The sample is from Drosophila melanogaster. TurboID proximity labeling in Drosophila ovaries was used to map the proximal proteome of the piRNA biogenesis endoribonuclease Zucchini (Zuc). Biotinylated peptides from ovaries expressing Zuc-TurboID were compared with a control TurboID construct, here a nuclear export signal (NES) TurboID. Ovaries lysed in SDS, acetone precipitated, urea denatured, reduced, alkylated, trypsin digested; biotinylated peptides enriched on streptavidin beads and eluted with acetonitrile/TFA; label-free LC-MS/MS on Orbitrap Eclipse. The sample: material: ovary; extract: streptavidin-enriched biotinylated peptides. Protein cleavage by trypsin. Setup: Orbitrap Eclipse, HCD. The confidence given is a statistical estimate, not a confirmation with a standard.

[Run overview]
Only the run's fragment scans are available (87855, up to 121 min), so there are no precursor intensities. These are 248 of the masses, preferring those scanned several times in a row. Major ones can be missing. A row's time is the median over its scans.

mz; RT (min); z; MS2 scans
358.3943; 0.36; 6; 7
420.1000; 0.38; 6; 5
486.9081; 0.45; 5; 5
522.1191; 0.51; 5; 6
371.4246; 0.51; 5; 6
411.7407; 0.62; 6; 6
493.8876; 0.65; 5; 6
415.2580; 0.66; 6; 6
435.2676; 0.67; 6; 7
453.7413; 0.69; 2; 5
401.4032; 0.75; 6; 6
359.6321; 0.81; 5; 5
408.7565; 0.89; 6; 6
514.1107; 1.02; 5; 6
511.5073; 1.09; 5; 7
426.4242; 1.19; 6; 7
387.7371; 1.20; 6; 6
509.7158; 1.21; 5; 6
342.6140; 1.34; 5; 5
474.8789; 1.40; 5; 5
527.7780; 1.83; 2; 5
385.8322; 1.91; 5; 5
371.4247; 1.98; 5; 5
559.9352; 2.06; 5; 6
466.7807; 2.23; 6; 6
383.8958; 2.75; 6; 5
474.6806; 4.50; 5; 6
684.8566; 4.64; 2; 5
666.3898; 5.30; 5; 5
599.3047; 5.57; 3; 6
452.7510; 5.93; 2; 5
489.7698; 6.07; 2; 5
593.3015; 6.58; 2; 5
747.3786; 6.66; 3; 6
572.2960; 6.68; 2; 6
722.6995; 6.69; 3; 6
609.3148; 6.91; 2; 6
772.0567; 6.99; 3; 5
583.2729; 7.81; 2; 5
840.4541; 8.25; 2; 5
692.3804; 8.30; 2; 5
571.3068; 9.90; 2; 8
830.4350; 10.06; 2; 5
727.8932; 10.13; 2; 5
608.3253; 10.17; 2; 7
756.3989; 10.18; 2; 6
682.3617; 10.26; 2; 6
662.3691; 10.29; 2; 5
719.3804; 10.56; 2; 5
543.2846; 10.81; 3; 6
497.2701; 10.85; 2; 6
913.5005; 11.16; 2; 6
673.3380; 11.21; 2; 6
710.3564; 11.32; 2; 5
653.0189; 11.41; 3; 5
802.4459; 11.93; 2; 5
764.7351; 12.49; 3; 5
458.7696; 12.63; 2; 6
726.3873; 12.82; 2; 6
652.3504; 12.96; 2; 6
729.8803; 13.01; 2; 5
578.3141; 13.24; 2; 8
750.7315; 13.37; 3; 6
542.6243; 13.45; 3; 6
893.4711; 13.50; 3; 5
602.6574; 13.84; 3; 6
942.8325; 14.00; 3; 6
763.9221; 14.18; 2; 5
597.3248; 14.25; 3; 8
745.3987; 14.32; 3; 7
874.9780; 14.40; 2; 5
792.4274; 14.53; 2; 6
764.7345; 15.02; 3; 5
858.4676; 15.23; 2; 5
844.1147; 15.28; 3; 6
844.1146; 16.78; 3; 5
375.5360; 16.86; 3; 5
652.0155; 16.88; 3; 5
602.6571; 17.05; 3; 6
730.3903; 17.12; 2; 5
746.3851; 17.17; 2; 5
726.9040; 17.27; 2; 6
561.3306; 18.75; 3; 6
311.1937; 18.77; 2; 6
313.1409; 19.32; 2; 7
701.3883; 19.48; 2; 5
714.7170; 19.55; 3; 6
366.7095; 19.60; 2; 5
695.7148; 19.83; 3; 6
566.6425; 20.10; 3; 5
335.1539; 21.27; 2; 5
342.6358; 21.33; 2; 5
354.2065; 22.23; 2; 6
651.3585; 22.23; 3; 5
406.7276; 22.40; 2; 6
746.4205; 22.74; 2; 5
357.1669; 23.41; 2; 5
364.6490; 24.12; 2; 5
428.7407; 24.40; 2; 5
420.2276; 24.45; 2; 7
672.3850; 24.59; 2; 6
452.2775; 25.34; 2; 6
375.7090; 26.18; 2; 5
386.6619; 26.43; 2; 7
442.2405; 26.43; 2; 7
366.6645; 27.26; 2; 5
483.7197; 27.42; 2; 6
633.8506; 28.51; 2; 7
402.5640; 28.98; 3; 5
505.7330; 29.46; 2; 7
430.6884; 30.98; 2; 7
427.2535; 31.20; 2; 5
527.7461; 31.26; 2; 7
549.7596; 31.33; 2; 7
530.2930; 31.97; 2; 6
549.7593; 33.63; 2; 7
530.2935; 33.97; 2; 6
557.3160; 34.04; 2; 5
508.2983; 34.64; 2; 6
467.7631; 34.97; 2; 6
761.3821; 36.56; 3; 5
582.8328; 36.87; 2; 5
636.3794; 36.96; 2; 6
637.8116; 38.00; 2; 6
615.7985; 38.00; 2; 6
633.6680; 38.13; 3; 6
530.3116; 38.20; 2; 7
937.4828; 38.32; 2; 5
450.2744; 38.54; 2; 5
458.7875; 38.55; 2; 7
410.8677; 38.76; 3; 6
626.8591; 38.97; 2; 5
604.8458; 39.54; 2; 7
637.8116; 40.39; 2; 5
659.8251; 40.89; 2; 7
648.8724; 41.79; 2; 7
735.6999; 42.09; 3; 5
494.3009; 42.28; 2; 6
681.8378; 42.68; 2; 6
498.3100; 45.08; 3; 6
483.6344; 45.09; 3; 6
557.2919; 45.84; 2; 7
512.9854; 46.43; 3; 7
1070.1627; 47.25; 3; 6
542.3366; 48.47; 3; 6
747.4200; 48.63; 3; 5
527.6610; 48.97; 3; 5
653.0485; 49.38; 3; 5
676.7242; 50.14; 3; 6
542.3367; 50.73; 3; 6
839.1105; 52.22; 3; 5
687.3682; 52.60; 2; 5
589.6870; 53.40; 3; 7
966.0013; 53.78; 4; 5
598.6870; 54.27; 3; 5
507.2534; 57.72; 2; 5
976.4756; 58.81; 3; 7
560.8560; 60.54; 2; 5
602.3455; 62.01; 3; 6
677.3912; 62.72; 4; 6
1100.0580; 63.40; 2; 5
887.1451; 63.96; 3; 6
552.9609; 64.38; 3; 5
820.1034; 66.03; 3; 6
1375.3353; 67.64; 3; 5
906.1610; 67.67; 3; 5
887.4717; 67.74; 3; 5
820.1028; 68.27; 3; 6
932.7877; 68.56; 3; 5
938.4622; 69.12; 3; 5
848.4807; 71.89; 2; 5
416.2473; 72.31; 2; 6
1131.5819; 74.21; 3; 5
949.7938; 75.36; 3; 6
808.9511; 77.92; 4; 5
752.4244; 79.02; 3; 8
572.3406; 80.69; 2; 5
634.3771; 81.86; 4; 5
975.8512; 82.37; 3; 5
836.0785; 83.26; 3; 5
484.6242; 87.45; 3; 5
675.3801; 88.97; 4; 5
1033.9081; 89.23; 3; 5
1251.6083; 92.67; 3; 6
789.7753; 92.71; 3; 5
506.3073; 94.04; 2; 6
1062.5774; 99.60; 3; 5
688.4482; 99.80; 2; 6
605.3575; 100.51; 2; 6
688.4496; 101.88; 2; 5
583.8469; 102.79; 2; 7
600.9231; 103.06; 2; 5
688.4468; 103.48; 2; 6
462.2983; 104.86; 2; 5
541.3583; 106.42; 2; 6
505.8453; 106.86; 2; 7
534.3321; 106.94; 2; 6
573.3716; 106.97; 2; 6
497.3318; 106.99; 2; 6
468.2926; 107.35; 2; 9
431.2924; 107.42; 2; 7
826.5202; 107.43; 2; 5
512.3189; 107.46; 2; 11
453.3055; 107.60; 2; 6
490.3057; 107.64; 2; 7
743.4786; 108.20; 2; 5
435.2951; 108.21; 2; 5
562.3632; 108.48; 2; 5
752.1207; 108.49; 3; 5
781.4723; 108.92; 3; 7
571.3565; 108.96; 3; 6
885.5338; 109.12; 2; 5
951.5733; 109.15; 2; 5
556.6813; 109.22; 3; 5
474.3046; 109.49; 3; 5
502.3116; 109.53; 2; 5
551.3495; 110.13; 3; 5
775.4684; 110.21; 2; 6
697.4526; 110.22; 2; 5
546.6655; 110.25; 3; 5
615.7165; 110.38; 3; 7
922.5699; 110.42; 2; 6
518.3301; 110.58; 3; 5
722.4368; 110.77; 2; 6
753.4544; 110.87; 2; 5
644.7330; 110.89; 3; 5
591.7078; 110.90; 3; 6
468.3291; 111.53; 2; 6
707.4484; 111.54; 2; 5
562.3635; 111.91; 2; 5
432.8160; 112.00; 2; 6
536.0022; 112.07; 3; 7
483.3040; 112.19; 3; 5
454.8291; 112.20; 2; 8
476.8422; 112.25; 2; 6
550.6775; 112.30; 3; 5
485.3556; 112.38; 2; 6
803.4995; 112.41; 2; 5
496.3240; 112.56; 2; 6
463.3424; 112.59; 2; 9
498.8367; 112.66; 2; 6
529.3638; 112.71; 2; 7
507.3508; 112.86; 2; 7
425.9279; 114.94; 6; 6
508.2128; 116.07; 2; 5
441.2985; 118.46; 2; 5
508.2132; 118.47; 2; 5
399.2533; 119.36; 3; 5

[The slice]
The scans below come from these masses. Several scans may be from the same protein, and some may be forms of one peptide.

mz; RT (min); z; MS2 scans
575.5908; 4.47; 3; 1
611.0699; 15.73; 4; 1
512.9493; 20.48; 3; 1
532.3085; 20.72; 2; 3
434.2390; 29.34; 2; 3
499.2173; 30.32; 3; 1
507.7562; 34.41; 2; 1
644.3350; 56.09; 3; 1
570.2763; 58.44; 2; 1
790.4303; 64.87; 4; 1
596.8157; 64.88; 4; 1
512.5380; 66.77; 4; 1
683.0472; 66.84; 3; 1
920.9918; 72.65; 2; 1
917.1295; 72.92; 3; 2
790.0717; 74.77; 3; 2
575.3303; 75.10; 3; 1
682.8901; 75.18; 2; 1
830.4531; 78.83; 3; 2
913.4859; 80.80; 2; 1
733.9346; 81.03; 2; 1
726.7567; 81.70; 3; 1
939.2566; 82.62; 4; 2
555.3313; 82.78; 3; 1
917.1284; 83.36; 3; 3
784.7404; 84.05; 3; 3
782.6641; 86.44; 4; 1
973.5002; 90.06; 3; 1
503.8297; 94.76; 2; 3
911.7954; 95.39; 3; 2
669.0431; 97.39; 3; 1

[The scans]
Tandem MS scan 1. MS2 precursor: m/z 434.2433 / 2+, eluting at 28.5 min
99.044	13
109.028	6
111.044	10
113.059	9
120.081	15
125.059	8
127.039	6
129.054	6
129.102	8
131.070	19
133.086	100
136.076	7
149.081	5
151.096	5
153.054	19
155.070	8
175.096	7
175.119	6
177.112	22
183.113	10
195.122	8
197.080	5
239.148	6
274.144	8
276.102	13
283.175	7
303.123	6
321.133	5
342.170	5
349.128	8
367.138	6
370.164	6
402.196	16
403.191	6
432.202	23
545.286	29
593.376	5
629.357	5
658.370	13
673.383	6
Annotation: nothing assigned
Ranked matches: unknown

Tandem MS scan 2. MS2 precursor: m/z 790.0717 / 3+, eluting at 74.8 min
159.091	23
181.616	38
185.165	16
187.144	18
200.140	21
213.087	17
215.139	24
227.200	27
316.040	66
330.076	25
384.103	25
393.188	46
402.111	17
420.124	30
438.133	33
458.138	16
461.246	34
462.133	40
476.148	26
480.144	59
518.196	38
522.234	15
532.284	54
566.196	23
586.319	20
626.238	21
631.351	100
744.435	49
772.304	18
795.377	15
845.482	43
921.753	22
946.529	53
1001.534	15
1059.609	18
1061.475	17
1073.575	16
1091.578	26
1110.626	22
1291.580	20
Annotation:
- y4, 461.246
- y5, 532.284
- y6, 631.351
- y7, 744.435
- y8, 845.482
- y9, 946.529
- y10, 1059.609
- b11, 1061.475
- b13-H2O, 1291.580
Ranked matches: {"NTGPLM[+15.9949]GMATAFTLTTLVATNAR": "45%", "NTGPLMGM[+15.9949]ATAFTLTTLVATNAR": "40%"}
The fragments leave the site open.
From: NADH dehydrogenase [ubiquinone] 1 alpha subcomplex subunit 11 (ND-B14.7, Q7JYH3)

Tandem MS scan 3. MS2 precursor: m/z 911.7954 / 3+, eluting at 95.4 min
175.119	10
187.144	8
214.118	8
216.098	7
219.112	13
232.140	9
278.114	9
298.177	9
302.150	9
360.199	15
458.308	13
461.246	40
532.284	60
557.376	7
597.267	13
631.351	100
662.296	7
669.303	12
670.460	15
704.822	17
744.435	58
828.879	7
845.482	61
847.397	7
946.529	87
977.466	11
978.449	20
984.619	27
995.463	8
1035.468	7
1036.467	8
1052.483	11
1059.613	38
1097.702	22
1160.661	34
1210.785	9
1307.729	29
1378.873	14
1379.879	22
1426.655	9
Annotation:
- y1, 175.119
- y3, 360.199
- y4, 461.246
- y5, 532.284
- y6, 631.351
- y7, 744.435
- y8, 845.482
- y9, 946.529
- y10, 1059.613
- y11, 1160.661
- y12, 1307.729
- b2, 219.112
- b5, 597.267
- b9, 995.463
- b10, 1052.483
- b14, 1426.655
- b8-NH3, 847.397
- b10-NH3, 1035.468
- internal NT, 216.098
- internal YN, 278.114
- internal LMG, 302.150
- b10-NH3 isotope, 1036.467
Ranked matches: {"FAYNTGPLMGMATAFTLTTLVATNAR": "99%"}
From: NADH dehydrogenase [ubiquinone] 1 alpha subcomplex subunit 11 (ND-B14.7, Q7JYH3)
Probably co-isolated: AAAVTAM[+15.9949]AQFGASC[+57.0215]PALLSNILVLLGR/3 at m/z 911.16, with b3 214.118, y2 232.140, y4 458.308, y5 557.376, y6 670.460, y9 984.619, y10 1097.702, y11 1210.785, y13 1378.873

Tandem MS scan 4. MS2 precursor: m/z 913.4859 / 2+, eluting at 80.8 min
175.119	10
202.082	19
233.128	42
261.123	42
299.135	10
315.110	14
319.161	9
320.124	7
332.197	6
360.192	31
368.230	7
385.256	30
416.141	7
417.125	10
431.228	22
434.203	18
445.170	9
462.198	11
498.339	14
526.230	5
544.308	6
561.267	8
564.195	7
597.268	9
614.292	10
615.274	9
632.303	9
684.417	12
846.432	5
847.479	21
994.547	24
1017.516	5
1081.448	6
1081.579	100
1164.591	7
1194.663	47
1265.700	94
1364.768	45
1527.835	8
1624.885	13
Annotation:
- y1, 175.119
- y3, 385.256
- y4, 498.339
- y5, 684.417
- y6, 847.479
- y7, 994.547
- y8, 1081.579
- y9, 1194.663
- y10, 1265.700
- y11, 1364.768
- y12, 1527.835
- y13, 1624.885
- b2, 202.082
- b3, 299.135
- b4, 462.198
- b5, 561.267
- b6, 632.303
- y3-NH3, 368.230
- b4-NH3, 445.170
- b6-H2O, 614.292
- b6-NH3, 615.274
- a4, 434.203
- internal PY-CO, 233.128
- internal PY, 261.123
- internal PYV, 360.192
- internal PYVA, 431.228
- internal PYVAI, 544.308
Ranked matches: {"SNPYVAISFYWLPLR": "99%"}
From: pyridoxal 5'-phosphate synthase (sgll, Q9VHZ5)

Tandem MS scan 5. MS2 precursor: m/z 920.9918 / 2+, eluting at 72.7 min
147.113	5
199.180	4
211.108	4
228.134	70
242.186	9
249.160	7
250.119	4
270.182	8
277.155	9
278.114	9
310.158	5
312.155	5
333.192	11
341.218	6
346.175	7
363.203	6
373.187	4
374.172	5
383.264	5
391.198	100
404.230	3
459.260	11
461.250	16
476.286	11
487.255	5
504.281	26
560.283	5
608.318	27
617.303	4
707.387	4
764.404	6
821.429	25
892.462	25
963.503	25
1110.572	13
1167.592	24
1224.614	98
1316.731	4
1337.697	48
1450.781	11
Annotation:
- y1, 147.113
- y2, 333.192
- y3, 404.230
- y4, 461.250
- y5, 608.318
- y6, 707.387
- y7, 764.404
- y8, 821.429
- y9, 892.462
- y10, 963.503
- y11, 1110.572
- y12, 1167.592
- y13, 1224.614
- y14, 1337.697
- y15, 1450.781
- b2, 228.134
- b3, 391.198
- b4, 504.281
- b2-NH3, 211.108
- b3-H2O, 373.187
- b3-NH3, 374.172
- b4-NH3, 487.255
- a3, 363.203
- a4, 476.286
- internal YL-CO, 249.160
- internal NY-CO, 250.119
- internal YL, 277.155
- internal NY, 278.114
- internal LIGG, 341.218
Ranked matches: {"INYLIGGFAAGGVFGAWK": "99%"}
From: NADH dehydrogenase [ubiquinone] 1 alpha subcomplex subunit 11 (ND-B14.7, Q7JYH3)

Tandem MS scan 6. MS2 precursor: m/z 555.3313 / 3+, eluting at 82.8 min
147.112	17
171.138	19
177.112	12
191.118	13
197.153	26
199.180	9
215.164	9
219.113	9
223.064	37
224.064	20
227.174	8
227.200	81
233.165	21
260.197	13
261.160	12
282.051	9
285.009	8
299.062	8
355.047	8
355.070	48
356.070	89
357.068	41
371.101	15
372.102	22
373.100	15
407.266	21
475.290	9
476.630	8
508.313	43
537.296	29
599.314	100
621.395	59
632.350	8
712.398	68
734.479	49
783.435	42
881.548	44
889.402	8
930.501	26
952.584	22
Annotation:
- y1, 147.112
- y2, 260.197
- y3, 407.266
- y4, 508.313
- y5, 621.395
- y6, 734.479
- y7, 881.548
- y8, 952.584
- b6, 599.314
- b7, 712.398
- b8, 783.435
- b9, 930.501
- internal AF-CO, 191.118
- internal LI-CO, 199.180
- internal AF, 219.113
- internal LI, 227.174
- internal FL-CO, 233.165
- internal FL, 261.160
- internal FLIT, 475.290
Ranked matches: {"KQAEAAIAFLITFIK": "99%"}
From: RRP12-like protein (CG2691, Q9VYA7)

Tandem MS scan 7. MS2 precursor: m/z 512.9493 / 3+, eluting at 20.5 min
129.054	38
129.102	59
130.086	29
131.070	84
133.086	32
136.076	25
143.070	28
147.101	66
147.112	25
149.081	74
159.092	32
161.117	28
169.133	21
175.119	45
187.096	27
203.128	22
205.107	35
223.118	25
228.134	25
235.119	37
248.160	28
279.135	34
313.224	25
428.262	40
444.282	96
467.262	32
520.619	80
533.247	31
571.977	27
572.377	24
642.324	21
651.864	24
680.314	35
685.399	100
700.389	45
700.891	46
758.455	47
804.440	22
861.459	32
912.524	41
Annotation:
- y1, 147.112
- y2, 248.160
- y4, 444.282
- y5, 572.377
- y6, 758.455
- y11++, 651.864
- y12++, 700.389
- y12+++, 467.262
- b2, 235.119
- b5, 533.247
- b6, 680.314
- y1-H2O, 129.102
- y1-NH3, 130.086
- internal PPNSFV, 642.324
- Imm-W, 159.092
- y12++ isotope, 700.891
Ranked matches: {"HPPNSFVWKPVTK": "99%"}
From: Putative fatty acyl-CoA reductase CG8303 (CG8303, A1ZAI3)

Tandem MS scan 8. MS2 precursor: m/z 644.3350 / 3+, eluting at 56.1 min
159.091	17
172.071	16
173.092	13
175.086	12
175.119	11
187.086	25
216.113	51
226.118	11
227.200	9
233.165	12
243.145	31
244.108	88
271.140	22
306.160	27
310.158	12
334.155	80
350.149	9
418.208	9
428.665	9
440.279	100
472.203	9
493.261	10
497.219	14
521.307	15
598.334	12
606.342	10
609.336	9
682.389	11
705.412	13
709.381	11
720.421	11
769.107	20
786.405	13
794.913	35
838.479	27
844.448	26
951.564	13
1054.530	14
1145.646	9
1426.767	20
Annotation:
- y5, 521.307
- y8, 838.479
- y9, 951.564
- y11, 1145.646
- y14++, 709.381
- y16++, 794.913
- y17++, 844.448
- b2, 244.108
- y16-NH3++, 786.405
- a2, 216.113
- internal VGN, 271.140
- Imm-W, 159.091
Ranked matches: {"GWVGNANSGHLGFLAGFVK": "90%"}
From: Putative fatty acyl-CoA reductase CG8303 (CG8303, A1ZAI3)

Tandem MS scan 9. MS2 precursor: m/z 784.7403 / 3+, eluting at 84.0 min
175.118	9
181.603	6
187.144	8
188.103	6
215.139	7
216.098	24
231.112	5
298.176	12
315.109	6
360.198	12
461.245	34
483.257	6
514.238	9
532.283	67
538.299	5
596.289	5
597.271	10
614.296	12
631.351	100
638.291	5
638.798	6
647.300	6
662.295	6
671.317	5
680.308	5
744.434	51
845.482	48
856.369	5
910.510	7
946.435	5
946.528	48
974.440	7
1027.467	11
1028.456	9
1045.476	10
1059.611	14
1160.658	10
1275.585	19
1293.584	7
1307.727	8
Relative to scan 3, the neutral mass is about 381.17 Da lighter. The peaks in common include scan 3's y5, y6, y7, y8, y9, y10, y11 and y12. Shifted by that mass: that scan's b5 to 216.098 (b2 here), b9 to 614.296 (b6 here), b10 to 671.317 (b7 here), b14 to 1045.476 (b11 here).
Annotation:
- y1, 175.118
- y3, 360.198
- y4, 461.245
- y5, 532.283
- y6, 631.351
- y7, 744.434
- y8, 845.482
- y9, 946.528
- y10, 1059.611
- y11, 1160.658
- y12, 1307.727
- b2, 216.098
- b5, 483.257
- b6, 614.296
- b7, 671.317
- b10, 974.440
- b11, 1045.476
- b13, 1293.584
- b6-H2O, 596.289
- b6-NH3, 597.271
- b9-NH3, 856.369
- b11-H2O, 1027.467
- b11-NH3, 1028.456
- b13-H2O, 1275.585
- a2, 188.103
- internal TL-CO, 187.144
- internal TL, 215.139
Ranked matches: {"NTGPLMGMATAFTLTTLVATNAR": "99%"}
From: NADH dehydrogenase [ubiquinone] 1 alpha subcomplex subunit 11 (ND-B14.7, Q7JYH3)

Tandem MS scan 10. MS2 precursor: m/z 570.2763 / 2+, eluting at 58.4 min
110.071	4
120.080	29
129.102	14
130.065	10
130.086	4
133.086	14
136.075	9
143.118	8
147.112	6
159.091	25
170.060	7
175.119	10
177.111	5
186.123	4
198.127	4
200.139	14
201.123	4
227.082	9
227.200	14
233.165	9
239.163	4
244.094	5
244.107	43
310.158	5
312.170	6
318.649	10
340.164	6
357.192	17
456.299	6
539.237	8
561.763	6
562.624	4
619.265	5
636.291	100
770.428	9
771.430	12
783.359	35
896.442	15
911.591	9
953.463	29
Annotation:
- y1, 175.119
- y4, 539.237
- y5, 636.291
- y5++, 318.649
- y6, 783.359
- y7, 896.442
- y8, 953.463
- b2, 244.107
- b3, 357.192
- y5-NH3, 619.265
- prec-NH3++, 561.763
- Imm-F, 120.080
- Imm-W, 159.091
Ranked matches: {"WGLFPGFC[+57.0215]R": "99%"}
From: RRP12-like protein (CG2691, Q9VYA7)

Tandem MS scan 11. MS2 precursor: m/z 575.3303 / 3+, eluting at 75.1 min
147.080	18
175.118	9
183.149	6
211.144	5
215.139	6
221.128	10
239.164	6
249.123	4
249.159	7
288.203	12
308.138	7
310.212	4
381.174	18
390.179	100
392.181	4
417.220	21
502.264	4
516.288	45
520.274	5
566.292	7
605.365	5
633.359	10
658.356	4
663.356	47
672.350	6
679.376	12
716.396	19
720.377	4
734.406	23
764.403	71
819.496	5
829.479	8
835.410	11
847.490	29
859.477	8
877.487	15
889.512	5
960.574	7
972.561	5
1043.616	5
Annotation:
- y1, 175.118
- y3, 417.220
- y4, 516.288
- y5, 663.356
- y6, 764.403
- y7, 877.487
- b4, 520.274
- b5, 633.359
- b6, 734.406
- b7, 847.490
- b8, 960.574
- y7-H2O, 859.477
- y8-H2O, 972.561
- b4-H2O, 502.264
- b6-H2O, 716.396
- b7-H2O, 829.479
- b9-H2O, 1043.616
- a5, 605.365
- a7, 819.496
- internal LT, 215.139
- internal TF-CO, 221.128
- internal TF, 249.123
- internal YDL, 392.181
Ranked matches: {"KYDLLTLLTFVNQR": "99%"}
From: Caspase-1 (Dcp-1, O02002)
Probably co-isolated: IPWFQYPIIYDIR/3 at m/z 575.31, with b2 211.144, y2 288.203, y4 566.292, b5 672.350, y5 679.376, b6 835.410, y7 889.512

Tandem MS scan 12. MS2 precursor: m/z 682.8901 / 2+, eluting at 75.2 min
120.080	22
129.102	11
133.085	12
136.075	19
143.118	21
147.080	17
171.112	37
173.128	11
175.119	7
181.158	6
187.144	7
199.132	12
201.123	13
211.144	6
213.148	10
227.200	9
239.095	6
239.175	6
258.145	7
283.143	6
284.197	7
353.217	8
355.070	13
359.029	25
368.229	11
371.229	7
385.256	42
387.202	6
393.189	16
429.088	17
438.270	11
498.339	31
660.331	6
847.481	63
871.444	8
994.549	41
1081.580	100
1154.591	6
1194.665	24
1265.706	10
Relative to scan 4, the neutral mass is about 461.19 Da lighter. Recurring here: that scan's y1, y3, y4, y6, y7, y8, y9 and y10. Moved by the same mass: that scan's b6 to 171.112 (b2 here).
Annotation:
- y1, 175.119
- y3, 385.256
- y4, 498.339
- y6, 847.481
- y7, 994.549
- y8, 1081.580
- y9, 1194.665
- y10, 1265.706
- b2, 171.112
- b3, 284.197
- b4, 371.229
- y3-NH3, 368.229
- b4-H2O, 353.217
- a2, 143.118
- internal IS-CO, 173.128
- internal IS, 201.123
- internal LP, 211.144
- Imm-F, 120.080
- Imm-Y, 136.075
Ranked matches: {"VAISFYWLPLR": "99%"}
From: pyridoxal 5'-phosphate synthase (sgll, Q9VHZ5)

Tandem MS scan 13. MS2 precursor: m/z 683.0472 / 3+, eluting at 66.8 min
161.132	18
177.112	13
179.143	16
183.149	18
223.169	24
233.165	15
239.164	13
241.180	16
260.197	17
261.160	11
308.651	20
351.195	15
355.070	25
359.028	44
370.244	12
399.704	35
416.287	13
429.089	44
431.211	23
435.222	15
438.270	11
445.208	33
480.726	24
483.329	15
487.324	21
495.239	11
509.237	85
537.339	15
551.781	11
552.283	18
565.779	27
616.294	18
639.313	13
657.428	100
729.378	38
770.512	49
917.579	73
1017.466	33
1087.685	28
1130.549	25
Annotation:
- y2, 260.197
- y4, 416.287
- y5, 487.324
- y7, 657.428
- y8, 770.512
- y9, 917.579
- y11, 1087.685
- b6, 616.294
- b6++, 308.651
- b7, 729.378
- b8++, 445.208
- b9++, 480.726
- b10, 1017.466
- b10++, 509.237
- b11, 1130.549
- b11++, 565.779
- b12++, 639.313
- internal LF-CO, 233.165
- internal LF, 261.160
Ranked matches: {"HNHVAGLC[+57.0215]AGLFLGIAGVIK": "99%"}
From: NADH dehydrogenase [ubiquinone] 1 alpha subcomplex subunit 11 (ND-B14.7, Q7JYH3)

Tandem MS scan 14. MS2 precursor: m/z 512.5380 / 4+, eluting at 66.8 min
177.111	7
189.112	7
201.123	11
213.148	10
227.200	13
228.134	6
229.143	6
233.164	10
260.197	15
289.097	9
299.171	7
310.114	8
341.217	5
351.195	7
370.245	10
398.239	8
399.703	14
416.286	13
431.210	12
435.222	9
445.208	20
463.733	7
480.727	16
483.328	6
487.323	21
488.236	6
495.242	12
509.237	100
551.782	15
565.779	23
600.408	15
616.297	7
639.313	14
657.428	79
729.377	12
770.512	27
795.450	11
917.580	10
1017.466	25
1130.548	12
Same neutral mass as scan 13, at another charge and at about the same time. Recurring here: that scan's b11++, b12++, y2, y4, y5, y7, y8 and y9.
Annotation:
- y2, 260.197
- y4, 416.286
- y5, 487.323
- y6, 600.408
- y7, 657.428
- y8, 770.512
- y9, 917.580
- b4, 488.236
- b6, 616.297
- b7, 729.377
- b8++, 445.208
- b9++, 480.727
- b10, 1017.466
- b10++, 509.237
- b11, 1130.548
- b11++, 565.779
- b12++, 639.313
- internal VAG, 228.134
- internal C[+57.0215]AG, 289.097
- internal GIAG, 299.171
- internal VAGL, 341.217
Ranked matches: {"HNHVAGLC[+57.0215]AGLFLGIAGVIK": "99%"}
From: NADH dehydrogenase [ubiquinone] 1 alpha subcomplex subunit 11 (ND-B14.7, Q7JYH3)

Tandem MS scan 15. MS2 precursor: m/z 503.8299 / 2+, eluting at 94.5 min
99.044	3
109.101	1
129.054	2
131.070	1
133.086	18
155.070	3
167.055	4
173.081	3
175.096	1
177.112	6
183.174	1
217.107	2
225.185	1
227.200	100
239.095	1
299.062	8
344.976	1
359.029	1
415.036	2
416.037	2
Annotation: nothing assigned
Ranked matches: none found

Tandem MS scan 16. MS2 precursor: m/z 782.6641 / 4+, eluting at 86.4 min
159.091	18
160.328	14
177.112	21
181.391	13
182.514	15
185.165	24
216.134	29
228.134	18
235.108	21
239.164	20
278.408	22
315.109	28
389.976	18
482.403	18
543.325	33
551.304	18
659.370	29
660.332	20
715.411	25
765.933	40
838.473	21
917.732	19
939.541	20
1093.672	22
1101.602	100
Annotation:
- y5, 543.325
- y10, 1101.602
- y10++, 551.304
- y13++, 715.411
- y14++, 765.933
- b2, 235.108
- internal SK, 216.134
- internal AGV, 228.134
- Imm-W, 159.091
Ranked matches: {"YAVSAGVAWSMFDVLTLSKPQGYLPTLGR": "60%"}
From: NADH dehydrogenase [ubiquinone] 1 alpha subcomplex subunit 11 (ND-B14.7, Q7JYH3), if the peptide is right

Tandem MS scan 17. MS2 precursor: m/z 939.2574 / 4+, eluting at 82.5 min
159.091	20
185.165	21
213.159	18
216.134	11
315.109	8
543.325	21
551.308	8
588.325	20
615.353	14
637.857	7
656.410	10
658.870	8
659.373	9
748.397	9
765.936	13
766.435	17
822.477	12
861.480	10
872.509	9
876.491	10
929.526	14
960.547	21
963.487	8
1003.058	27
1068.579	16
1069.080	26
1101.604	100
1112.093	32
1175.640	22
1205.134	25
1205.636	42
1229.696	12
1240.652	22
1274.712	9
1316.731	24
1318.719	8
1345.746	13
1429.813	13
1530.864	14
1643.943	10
Annotation:
- y5, 543.325
- y6, 656.410
- y8, 876.491
- y10, 1101.604
- y10++, 551.308
- y11, 1229.696
- y11++, 615.353
- y12, 1316.731
- y12++, 658.870
- y13, 1429.813
- y14, 1530.864
- y14++, 765.936
- y15, 1643.943
- y15++, 822.477
- y17++, 929.526
- y18++, 1003.058
- y19++, 1068.579
- y20++, 1112.093
- y21++, 1205.134
- y22++, 1240.652
- b2, 213.159
- b8, 861.480
- b9, 960.547
- b12, 1175.640
- b12++, 588.325
- b13, 1274.712
- b13++, 637.857
- b14, 1345.746
- a2, 185.165
- internal SK, 216.134
- Imm-W, 159.091
- y12++ isotope, 659.373
- y14++ isotope, 766.435
- y19++ isotope, 1069.080
- y21++ isotope, 1205.636
Ranked matches: {"IVATNKYAVSAGVAWSMFDVLTLSKPQGYLPTLGR": "99%"}
From: NADH dehydrogenase [ubiquinone] 1 alpha subcomplex subunit 11 (ND-B14.7, Q7JYH3)

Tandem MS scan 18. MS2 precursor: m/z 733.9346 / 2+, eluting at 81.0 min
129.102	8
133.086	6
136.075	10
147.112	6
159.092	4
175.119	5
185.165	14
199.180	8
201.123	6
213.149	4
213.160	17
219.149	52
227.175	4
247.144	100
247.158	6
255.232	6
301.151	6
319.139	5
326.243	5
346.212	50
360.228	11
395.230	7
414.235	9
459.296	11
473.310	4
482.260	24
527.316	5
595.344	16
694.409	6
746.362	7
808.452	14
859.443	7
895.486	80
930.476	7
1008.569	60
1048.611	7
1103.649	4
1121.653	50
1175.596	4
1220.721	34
Annotation:
- y1, 147.112
- y3, 395.230
- y4, 482.260
- y5, 595.344
- y6, 694.409
- y7, 808.452
- y8, 895.486
- y9, 1008.569
- y10, 1121.653
- y11, 1220.721
- b2, 247.144
- b3, 346.212
- b4, 459.296
- y1-H2O, 129.102
- y10-H2O, 1103.649
- a2, 219.149
- internal VL-CO, 185.165
- internal LI-CO, 199.180
- internal IS, 201.123
- internal VL, 213.160
- internal LI, 227.175
- internal SNV, 301.151
- internal VLI, 326.243
- internal FVL, 360.228
- internal ISNV, 414.235
- internal FVLI, 473.310
Ranked matches: {"VFVLISNVLSTFK": "99%"}
From: CAAX prenyl protease (ste24a, Q7K172)

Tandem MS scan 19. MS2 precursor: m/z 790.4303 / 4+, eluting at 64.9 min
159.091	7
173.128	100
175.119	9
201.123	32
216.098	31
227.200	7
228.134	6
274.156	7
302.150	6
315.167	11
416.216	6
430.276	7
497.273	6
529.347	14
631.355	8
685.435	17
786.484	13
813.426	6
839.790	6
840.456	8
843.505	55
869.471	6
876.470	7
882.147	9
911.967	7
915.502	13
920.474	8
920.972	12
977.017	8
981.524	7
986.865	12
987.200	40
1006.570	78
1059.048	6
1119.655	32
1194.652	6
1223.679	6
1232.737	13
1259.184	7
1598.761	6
Annotation:
- y1, 175.119
- y4, 430.276
- y5, 529.347
- y7, 685.435
- y8, 786.484
- y9, 843.505
- y10, 1006.570
- y11, 1119.655
- y12, 1232.737
- y21++, 1194.652
- y23+++, 882.147
- y26+++, 986.865
- b2, 201.123
- b4, 416.216
- b5-H2O, 497.273
- a2, 173.128
- internal SQ, 216.098
- internal QV, 228.134
- internal VSQ, 315.167
- Imm-W, 159.091
- y26+++ isotope, 987.200
Ranked matches: {"TVSQVQQEAWQRVEEKLIYGTGVVAALR": "90%"}
From: SD06427p (CG9799, Q960D6)

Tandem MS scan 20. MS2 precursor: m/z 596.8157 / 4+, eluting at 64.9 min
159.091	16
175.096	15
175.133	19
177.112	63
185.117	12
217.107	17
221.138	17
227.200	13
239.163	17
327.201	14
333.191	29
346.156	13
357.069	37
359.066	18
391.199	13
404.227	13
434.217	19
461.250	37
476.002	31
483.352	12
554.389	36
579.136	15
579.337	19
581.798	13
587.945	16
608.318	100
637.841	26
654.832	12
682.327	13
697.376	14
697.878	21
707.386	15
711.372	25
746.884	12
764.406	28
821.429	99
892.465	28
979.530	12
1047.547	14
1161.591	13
Relative to scan 5, the neutral mass is about 543.26 Da heavier. Shared peaks include that scan's y2, y3, y4, y5, y6, y7, y8 and y9. Moved by the same mass: that scan's b4 to 1047.547 (b9 here).
Annotation:
- y2, 333.191
- y3, 404.227
- y4, 461.250
- y5, 608.318
- y6, 707.386
- y7, 764.406
- y8, 821.429
- y9, 892.465
- b9, 1047.547
- b12++, 637.841
- b13++, 711.372
- b14++, 746.884
- internal INY, 391.199
- Imm-W, 159.091
Ranked matches: {"GKDDKINYLIGGFAAGGVFGAWK": "99%"}
From: NADH dehydrogenase [ubiquinone] 1 alpha subcomplex subunit 11 (ND-B14.7, Q7JYH3)

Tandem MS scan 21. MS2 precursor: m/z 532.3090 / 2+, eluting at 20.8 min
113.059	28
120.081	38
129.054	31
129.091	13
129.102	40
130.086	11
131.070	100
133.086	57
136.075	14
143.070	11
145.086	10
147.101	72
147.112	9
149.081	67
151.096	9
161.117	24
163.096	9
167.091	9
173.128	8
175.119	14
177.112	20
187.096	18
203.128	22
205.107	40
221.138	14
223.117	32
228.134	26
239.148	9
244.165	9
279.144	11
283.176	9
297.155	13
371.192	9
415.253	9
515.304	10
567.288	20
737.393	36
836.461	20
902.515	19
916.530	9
Annotation: nothing assigned
Ranked matches: no confident match

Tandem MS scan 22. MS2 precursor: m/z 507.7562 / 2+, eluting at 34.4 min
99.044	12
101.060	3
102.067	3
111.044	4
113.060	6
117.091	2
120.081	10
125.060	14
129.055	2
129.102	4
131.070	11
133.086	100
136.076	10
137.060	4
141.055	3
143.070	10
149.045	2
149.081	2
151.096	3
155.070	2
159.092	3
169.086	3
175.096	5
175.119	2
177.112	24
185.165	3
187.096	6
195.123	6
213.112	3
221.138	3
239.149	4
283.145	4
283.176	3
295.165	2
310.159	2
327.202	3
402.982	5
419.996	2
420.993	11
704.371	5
Annotation:
- y6, 704.371
- y1-H2O, 129.102
- a2, 283.145
- Imm-F, 120.081
- Imm-Y, 136.076
- Imm-W, 159.092
Ranked matches: {"FYGLWNSK": "50%"}
From: CAAX prenyl protease (ste24a, Q7K172), if the peptide is right

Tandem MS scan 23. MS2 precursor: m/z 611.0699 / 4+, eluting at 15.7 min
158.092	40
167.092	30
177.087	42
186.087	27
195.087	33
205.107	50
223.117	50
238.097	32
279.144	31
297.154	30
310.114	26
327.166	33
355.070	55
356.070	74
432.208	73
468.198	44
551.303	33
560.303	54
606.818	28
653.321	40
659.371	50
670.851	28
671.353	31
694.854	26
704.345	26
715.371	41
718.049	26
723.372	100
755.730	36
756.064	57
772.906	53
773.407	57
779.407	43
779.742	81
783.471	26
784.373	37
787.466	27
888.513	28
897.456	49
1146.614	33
Annotation: nothing assigned
Ranked matches: no confident match

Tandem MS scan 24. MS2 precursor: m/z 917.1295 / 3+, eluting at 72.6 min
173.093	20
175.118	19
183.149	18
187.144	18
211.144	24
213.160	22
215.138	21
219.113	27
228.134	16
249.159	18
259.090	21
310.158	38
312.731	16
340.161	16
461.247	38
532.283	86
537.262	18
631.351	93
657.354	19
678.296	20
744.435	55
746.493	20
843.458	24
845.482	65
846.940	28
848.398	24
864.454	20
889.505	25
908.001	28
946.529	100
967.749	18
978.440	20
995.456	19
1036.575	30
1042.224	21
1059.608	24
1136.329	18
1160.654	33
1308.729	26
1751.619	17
Against scan 3, the neutral mass is about 16.00 Da heavier. The peaks in common include that scan's y4, y5, y6, y7, y8, y9, y10 and y11.
Annotation:
- y1, 175.118
- y4, 461.247
- y5, 532.283
- y6, 631.351
- y7, 744.435
- y8, 845.482
- y9, 946.529
- y10, 1059.608
- y11, 1160.654
- b2, 219.113
- b9, 995.456
- b9-NH3, 978.440
- internal AT, 173.093
- internal PL-CO, 183.149
- internal TL-CO, 187.144
- internal PL, 211.144
- internal LV, 213.160
- internal TL, 215.138
Ranked matches: {"FAYNTGPLMGM[+15.9949]ATAFTLTTLVATNAR": "70%", "FAYNTGPLM[+15.9949]GMATAFTLTTLVATNAR": "20%"}
The fragments leave the site open.
From: NADH dehydrogenase [ubiquinone] 1 alpha subcomplex subunit 11 (ND-B14.7, Q7JYH3)

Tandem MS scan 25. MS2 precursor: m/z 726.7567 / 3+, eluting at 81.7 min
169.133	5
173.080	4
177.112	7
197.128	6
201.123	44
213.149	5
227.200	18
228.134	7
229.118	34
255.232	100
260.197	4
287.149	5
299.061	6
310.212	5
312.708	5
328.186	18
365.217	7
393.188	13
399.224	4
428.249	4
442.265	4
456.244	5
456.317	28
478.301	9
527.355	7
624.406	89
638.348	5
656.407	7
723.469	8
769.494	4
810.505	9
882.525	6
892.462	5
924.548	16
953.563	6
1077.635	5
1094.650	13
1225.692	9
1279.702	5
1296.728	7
Annotation:
- y2, 260.197
- y4, 456.317
- y5, 527.355
- y6, 624.406
- y6++, 312.708
- y7, 723.469
- y8, 810.505
- y9, 924.548
- y11, 1094.650
- y12, 1225.692
- y13, 1296.728
- b2, 229.118
- b3, 328.186
- b4, 399.224
- b5, 456.244
- b9, 882.525
- b10, 953.563
- y11-NH3, 1077.635
- y13-NH3, 1279.702
- b7-H2O, 638.348
- a2, 201.123
- a5, 428.249
- internal VP-CO, 169.133
- internal VP, 197.128
- internal IN, 228.134
- internal PVL, 310.212
- internal VPAP, 365.217
- internal PAPVL, 478.301
Ranked matches: {"DIVAGVTLLAMGINSVPAPVLK": "99%"}
From: RRP12-like protein (CG2691, Q9VYA7)

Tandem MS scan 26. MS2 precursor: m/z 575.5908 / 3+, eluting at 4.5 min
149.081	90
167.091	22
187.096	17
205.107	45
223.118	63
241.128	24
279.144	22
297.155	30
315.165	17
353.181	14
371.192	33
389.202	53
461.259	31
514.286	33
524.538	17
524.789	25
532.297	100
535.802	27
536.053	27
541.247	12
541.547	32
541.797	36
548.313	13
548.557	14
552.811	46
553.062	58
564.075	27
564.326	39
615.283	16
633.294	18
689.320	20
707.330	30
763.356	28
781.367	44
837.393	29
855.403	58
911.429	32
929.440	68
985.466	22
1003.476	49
Annotation: nothing assigned
Ranked matches: no peptide assigned

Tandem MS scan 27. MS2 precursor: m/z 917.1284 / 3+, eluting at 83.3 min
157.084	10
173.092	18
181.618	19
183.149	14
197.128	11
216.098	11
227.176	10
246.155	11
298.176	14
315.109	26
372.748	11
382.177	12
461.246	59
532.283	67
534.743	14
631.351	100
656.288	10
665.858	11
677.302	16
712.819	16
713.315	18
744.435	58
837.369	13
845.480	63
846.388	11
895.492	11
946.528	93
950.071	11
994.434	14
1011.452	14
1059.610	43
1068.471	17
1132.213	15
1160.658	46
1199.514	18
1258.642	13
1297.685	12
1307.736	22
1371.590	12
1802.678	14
Relative to scan 3, this peptide measures about 16.00 Da heavier. Shared peaks include that scan's y5, y6, y7, y8, y9, y10, y11 and y12. Shifted by that mass: scan 3's b9 to 1011.452, b10 to 1068.471.
Annotation:
- y2, 246.155
- y4, 461.246
- y5, 532.283
- y6, 631.351
- y7, 744.435
- y8, 845.480
- y9, 946.528
- y10, 1059.610
- y11, 1160.658
- y12, 1307.736
- b3, 382.177
- b9, 1011.452
- b10, 1068.471
- b11, 1199.514
- b13, 1371.590
- b9-NH3, 994.434
- internal AT, 173.092
- internal NT, 216.098
Ranked matches: {"FAYNTGPLM[+15.9949]GMATAFTLTTLVATNAR": "98%"}
From: NADH dehydrogenase [ubiquinone] 1 alpha subcomplex subunit 11 (ND-B14.7, Q7JYH3)

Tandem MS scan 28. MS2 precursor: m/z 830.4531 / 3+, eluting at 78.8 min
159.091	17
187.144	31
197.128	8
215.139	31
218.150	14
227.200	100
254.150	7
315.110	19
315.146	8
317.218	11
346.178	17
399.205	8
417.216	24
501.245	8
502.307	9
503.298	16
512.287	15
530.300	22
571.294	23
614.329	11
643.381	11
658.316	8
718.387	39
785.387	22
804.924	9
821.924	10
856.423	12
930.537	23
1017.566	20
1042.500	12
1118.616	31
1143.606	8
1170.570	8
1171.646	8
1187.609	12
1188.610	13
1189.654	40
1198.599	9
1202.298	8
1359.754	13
Annotation:
- y2, 218.150
- y3, 317.218
- y4, 503.298
- y6, 718.387
- y8, 930.537
- y9, 1017.566
- y10, 1118.616
- y11, 1189.654
- y13, 1359.754
- b2, 215.139
- b3, 346.178
- b4, 417.216
- b5, 530.300
- b6, 643.381
- b12, 1187.609
- y5-NH3, 614.329
- y11-H2O, 1171.646
- b2-H2O, 197.128
- b4-H2O, 399.205
- b5-H2O, 512.287
- b12-NH3, 1170.570
- a2, 187.144
- a5, 502.307
- internal QW, 315.146
- internal SQWV, 501.245
- Imm-W, 159.091
- b12 isotope, 1188.610
Ranked matches: {"TLMAILGTNSQGIATSVLSQWVAK": "99%"}
From: Protein-lysine N-trimethyltransferase SMYD5 (Smyd5, Q9VDD0)

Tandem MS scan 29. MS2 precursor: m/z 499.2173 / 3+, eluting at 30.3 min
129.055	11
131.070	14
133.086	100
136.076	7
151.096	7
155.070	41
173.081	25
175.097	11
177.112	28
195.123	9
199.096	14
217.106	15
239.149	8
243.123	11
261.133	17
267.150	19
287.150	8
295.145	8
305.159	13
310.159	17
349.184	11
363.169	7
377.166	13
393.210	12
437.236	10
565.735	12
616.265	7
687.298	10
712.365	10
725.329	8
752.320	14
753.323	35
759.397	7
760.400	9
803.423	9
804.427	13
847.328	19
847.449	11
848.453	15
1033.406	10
Annotation:
- y5, 687.298
- y6, 847.328
- y7, 1033.406
- y8++, 565.735
- b2, 295.145
- a2, 267.150
Ranked matches: {"FFAPWC[+57.0215]SHC[+57.0215]QR": "90%"}
From: Thioredoxin domain-containing protein 5 homolog (prtp, Q9VYV3)

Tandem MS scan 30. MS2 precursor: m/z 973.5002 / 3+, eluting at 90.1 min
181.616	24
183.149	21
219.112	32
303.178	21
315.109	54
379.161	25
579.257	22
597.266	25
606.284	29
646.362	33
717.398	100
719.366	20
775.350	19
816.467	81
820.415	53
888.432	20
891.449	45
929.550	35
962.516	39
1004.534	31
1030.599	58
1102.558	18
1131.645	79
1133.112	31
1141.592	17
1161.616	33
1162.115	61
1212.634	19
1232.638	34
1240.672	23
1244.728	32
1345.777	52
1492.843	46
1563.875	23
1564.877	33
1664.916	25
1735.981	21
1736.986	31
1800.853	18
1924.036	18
Relative to scan 3, this peptide measures about 185.11 Da heavier. Shared peaks include that scan's b2 and b5. Shifted by that mass: that scan's y4 to 646.362 (y6 here), y5 to 717.398 (y7 here), y6 to 816.467 (y8 here), y7 to 929.550 (y9 here), y8 to 1030.599 (y10 here).
Annotation:
- y6, 646.362
- y7, 717.398
- y8, 816.467
- y9, 929.550
- y10, 1030.599
- y11, 1131.645
- y12, 1244.728
- y13, 1345.777
- y14, 1492.843
- y15, 1563.875
- y16, 1664.916
- y17, 1735.981
- y19, 1924.036
- y19++, 962.516
- y22++, 1133.112
- y23++, 1161.616
- b2, 219.112
- b5, 597.266
- b5-H2O, 579.257
- internal YNT, 379.161
- y23++ isotope, 1162.115
- y15 isotope, 1564.877
- y17 isotope, 1736.986
Ranked matches: {"FAYNTGPLMGMATAFTLTTLVATNARGK": "99%"}
From: NADH dehydrogenase [ubiquinone] 1 alpha subcomplex subunit 11 (ND-B14.7, Q7JYH3)
Probably co-isolated: SNPENNVGLM[+15.9949]TLSNTVEVLATLTSDAGR/3 at m/z 973.81, with y3 303.178, y6 606.284, y7 719.366, y8 820.415, y9 891.449, y10 1004.534, y12 1232.638

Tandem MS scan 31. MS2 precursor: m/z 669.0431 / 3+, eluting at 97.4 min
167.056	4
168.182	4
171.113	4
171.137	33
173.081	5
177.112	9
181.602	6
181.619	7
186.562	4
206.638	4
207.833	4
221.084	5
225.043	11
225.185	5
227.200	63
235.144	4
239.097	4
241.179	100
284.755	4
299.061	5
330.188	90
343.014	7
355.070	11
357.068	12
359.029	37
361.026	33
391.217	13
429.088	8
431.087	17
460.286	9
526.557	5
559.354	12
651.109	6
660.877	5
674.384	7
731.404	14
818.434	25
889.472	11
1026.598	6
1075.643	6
Annotation:
- y4, 460.286
- y5, 559.354
- y6, 674.384
- y7, 731.404
- y8, 818.434
- y9, 889.472
- b2, 171.113
- b10-H2O, 1026.598
Ranked matches: {"GLSIVNLLFSAASGDVTALR isolated at M+1": "90%"}
From: glutaminase (Gls, Q1RL13)

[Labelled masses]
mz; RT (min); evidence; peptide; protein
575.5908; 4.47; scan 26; unassigned; -
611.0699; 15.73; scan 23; unassigned; -
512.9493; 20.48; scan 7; HPPNSFVWKPVTK; CG8303
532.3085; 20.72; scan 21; unassigned; -
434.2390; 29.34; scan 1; unassigned; -
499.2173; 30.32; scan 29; FFAPWC[+57.0215]SHC[+57.0215]QR; prtp
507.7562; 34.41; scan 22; FYGLWNSK (uncertain); ste24a, if the peptide is right
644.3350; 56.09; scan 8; GWVGNANSGHLGFLAGFVK; CG8303
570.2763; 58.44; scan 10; WGLFPGFC[+57.0215]R; CG2691
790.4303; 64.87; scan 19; TVSQVQQEAWQRVEEKLIYGTGVVAALR; SD06427p (Q960D6)
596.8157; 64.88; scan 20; GKDDKINYLIGGFAAGGVFGAWK; ND-B14.7
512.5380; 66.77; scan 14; HNHVAGLC[+57.0215]AGLFLGIAGVIK; ND-B14.7
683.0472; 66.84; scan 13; HNHVAGLC[+57.0215]AGLFLGIAGVIK; ND-B14.7
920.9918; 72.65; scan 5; INYLIGGFAAGGVFGAWK; ND-B14.7
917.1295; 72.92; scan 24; FAYNTGPLMGM[+15.9949]ATAFTLTTLVATNAR (site uncertain); ND-B14.7
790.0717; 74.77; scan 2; NTGPLM[+15.9949]GMATAFTLTTLVATNAR (site uncertain); ND-B14.7
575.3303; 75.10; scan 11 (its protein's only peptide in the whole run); KYDLLTLLTFVNQR; Dcp-1 (rests on one peptide)
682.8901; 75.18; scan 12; VAISFYWLPLR; sgll
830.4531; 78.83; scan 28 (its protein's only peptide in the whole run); TLMAILGTNSQGIATSVLSQWVAK; Smyd5 (rests on one peptide)
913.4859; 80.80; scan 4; SNPYVAISFYWLPLR; sgll
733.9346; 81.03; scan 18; VFVLISNVLSTFK; ste24a
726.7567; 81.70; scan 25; DIVAGVTLLAMGINSVPAPVLK; CG2691
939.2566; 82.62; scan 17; IVATNKYAVSAGVAWSMFDVLTLSKPQGYLPTLGR; ND-B14.7
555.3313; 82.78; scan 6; KQAEAAIAFLITFIK; CG2691
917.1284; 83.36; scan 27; FAYNTGPLM[+15.9949]GMATAFTLTTLVATNAR; ND-B14.7
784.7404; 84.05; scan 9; NTGPLMGMATAFTLTTLVATNAR; ND-B14.7
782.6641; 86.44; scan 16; YAVSAGVAWSMFDVLTLSKPQGYLPTLGR (uncertain); ND-B14.7, if the peptide is right
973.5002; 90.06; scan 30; FAYNTGPLMGMATAFTLTTLVATNARGK; ND-B14.7
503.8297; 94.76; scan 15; unassigned; -
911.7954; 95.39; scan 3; FAYNTGPLMGMATAFTLTTLVATNAR; ND-B14.7
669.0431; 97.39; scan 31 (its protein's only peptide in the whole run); GLSIVNLLFSAASGDVTALR isolated at M+1; Gls (rests on one peptide)

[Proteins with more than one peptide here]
- Scans 2, 3, 5, 9, 13, 14, 17, 20, 24, 27 and 30: 7 peptides of NADH dehydrogenase [ubiquinone] 1 alpha subcomplex subunit 11 (ND-B14.7, Q7JYH3). These scans cover residues 21-124 of its 170 residues. Scan 16 may belong here too.
- Scans 4 and 12: 2 peptides of pyridoxal 5'-phosphate synthase (sgll, Q9VHZ5). These scans cover residues 108-122 of its 246 residues.
- Scans 6, 10 and 25: 3 peptides of RRP12-like protein (CG2691, Q9VYA7). These scans cover residues 185-206, 652-660 and 993-1007 of its 1384 residues.
- Scans 7 and 8: 2 peptides of Putative fatty acyl-CoA reductase CG8303 (CG8303, A1ZAI3). These scans cover residues 277-295 and 365-377 of its 543 residues.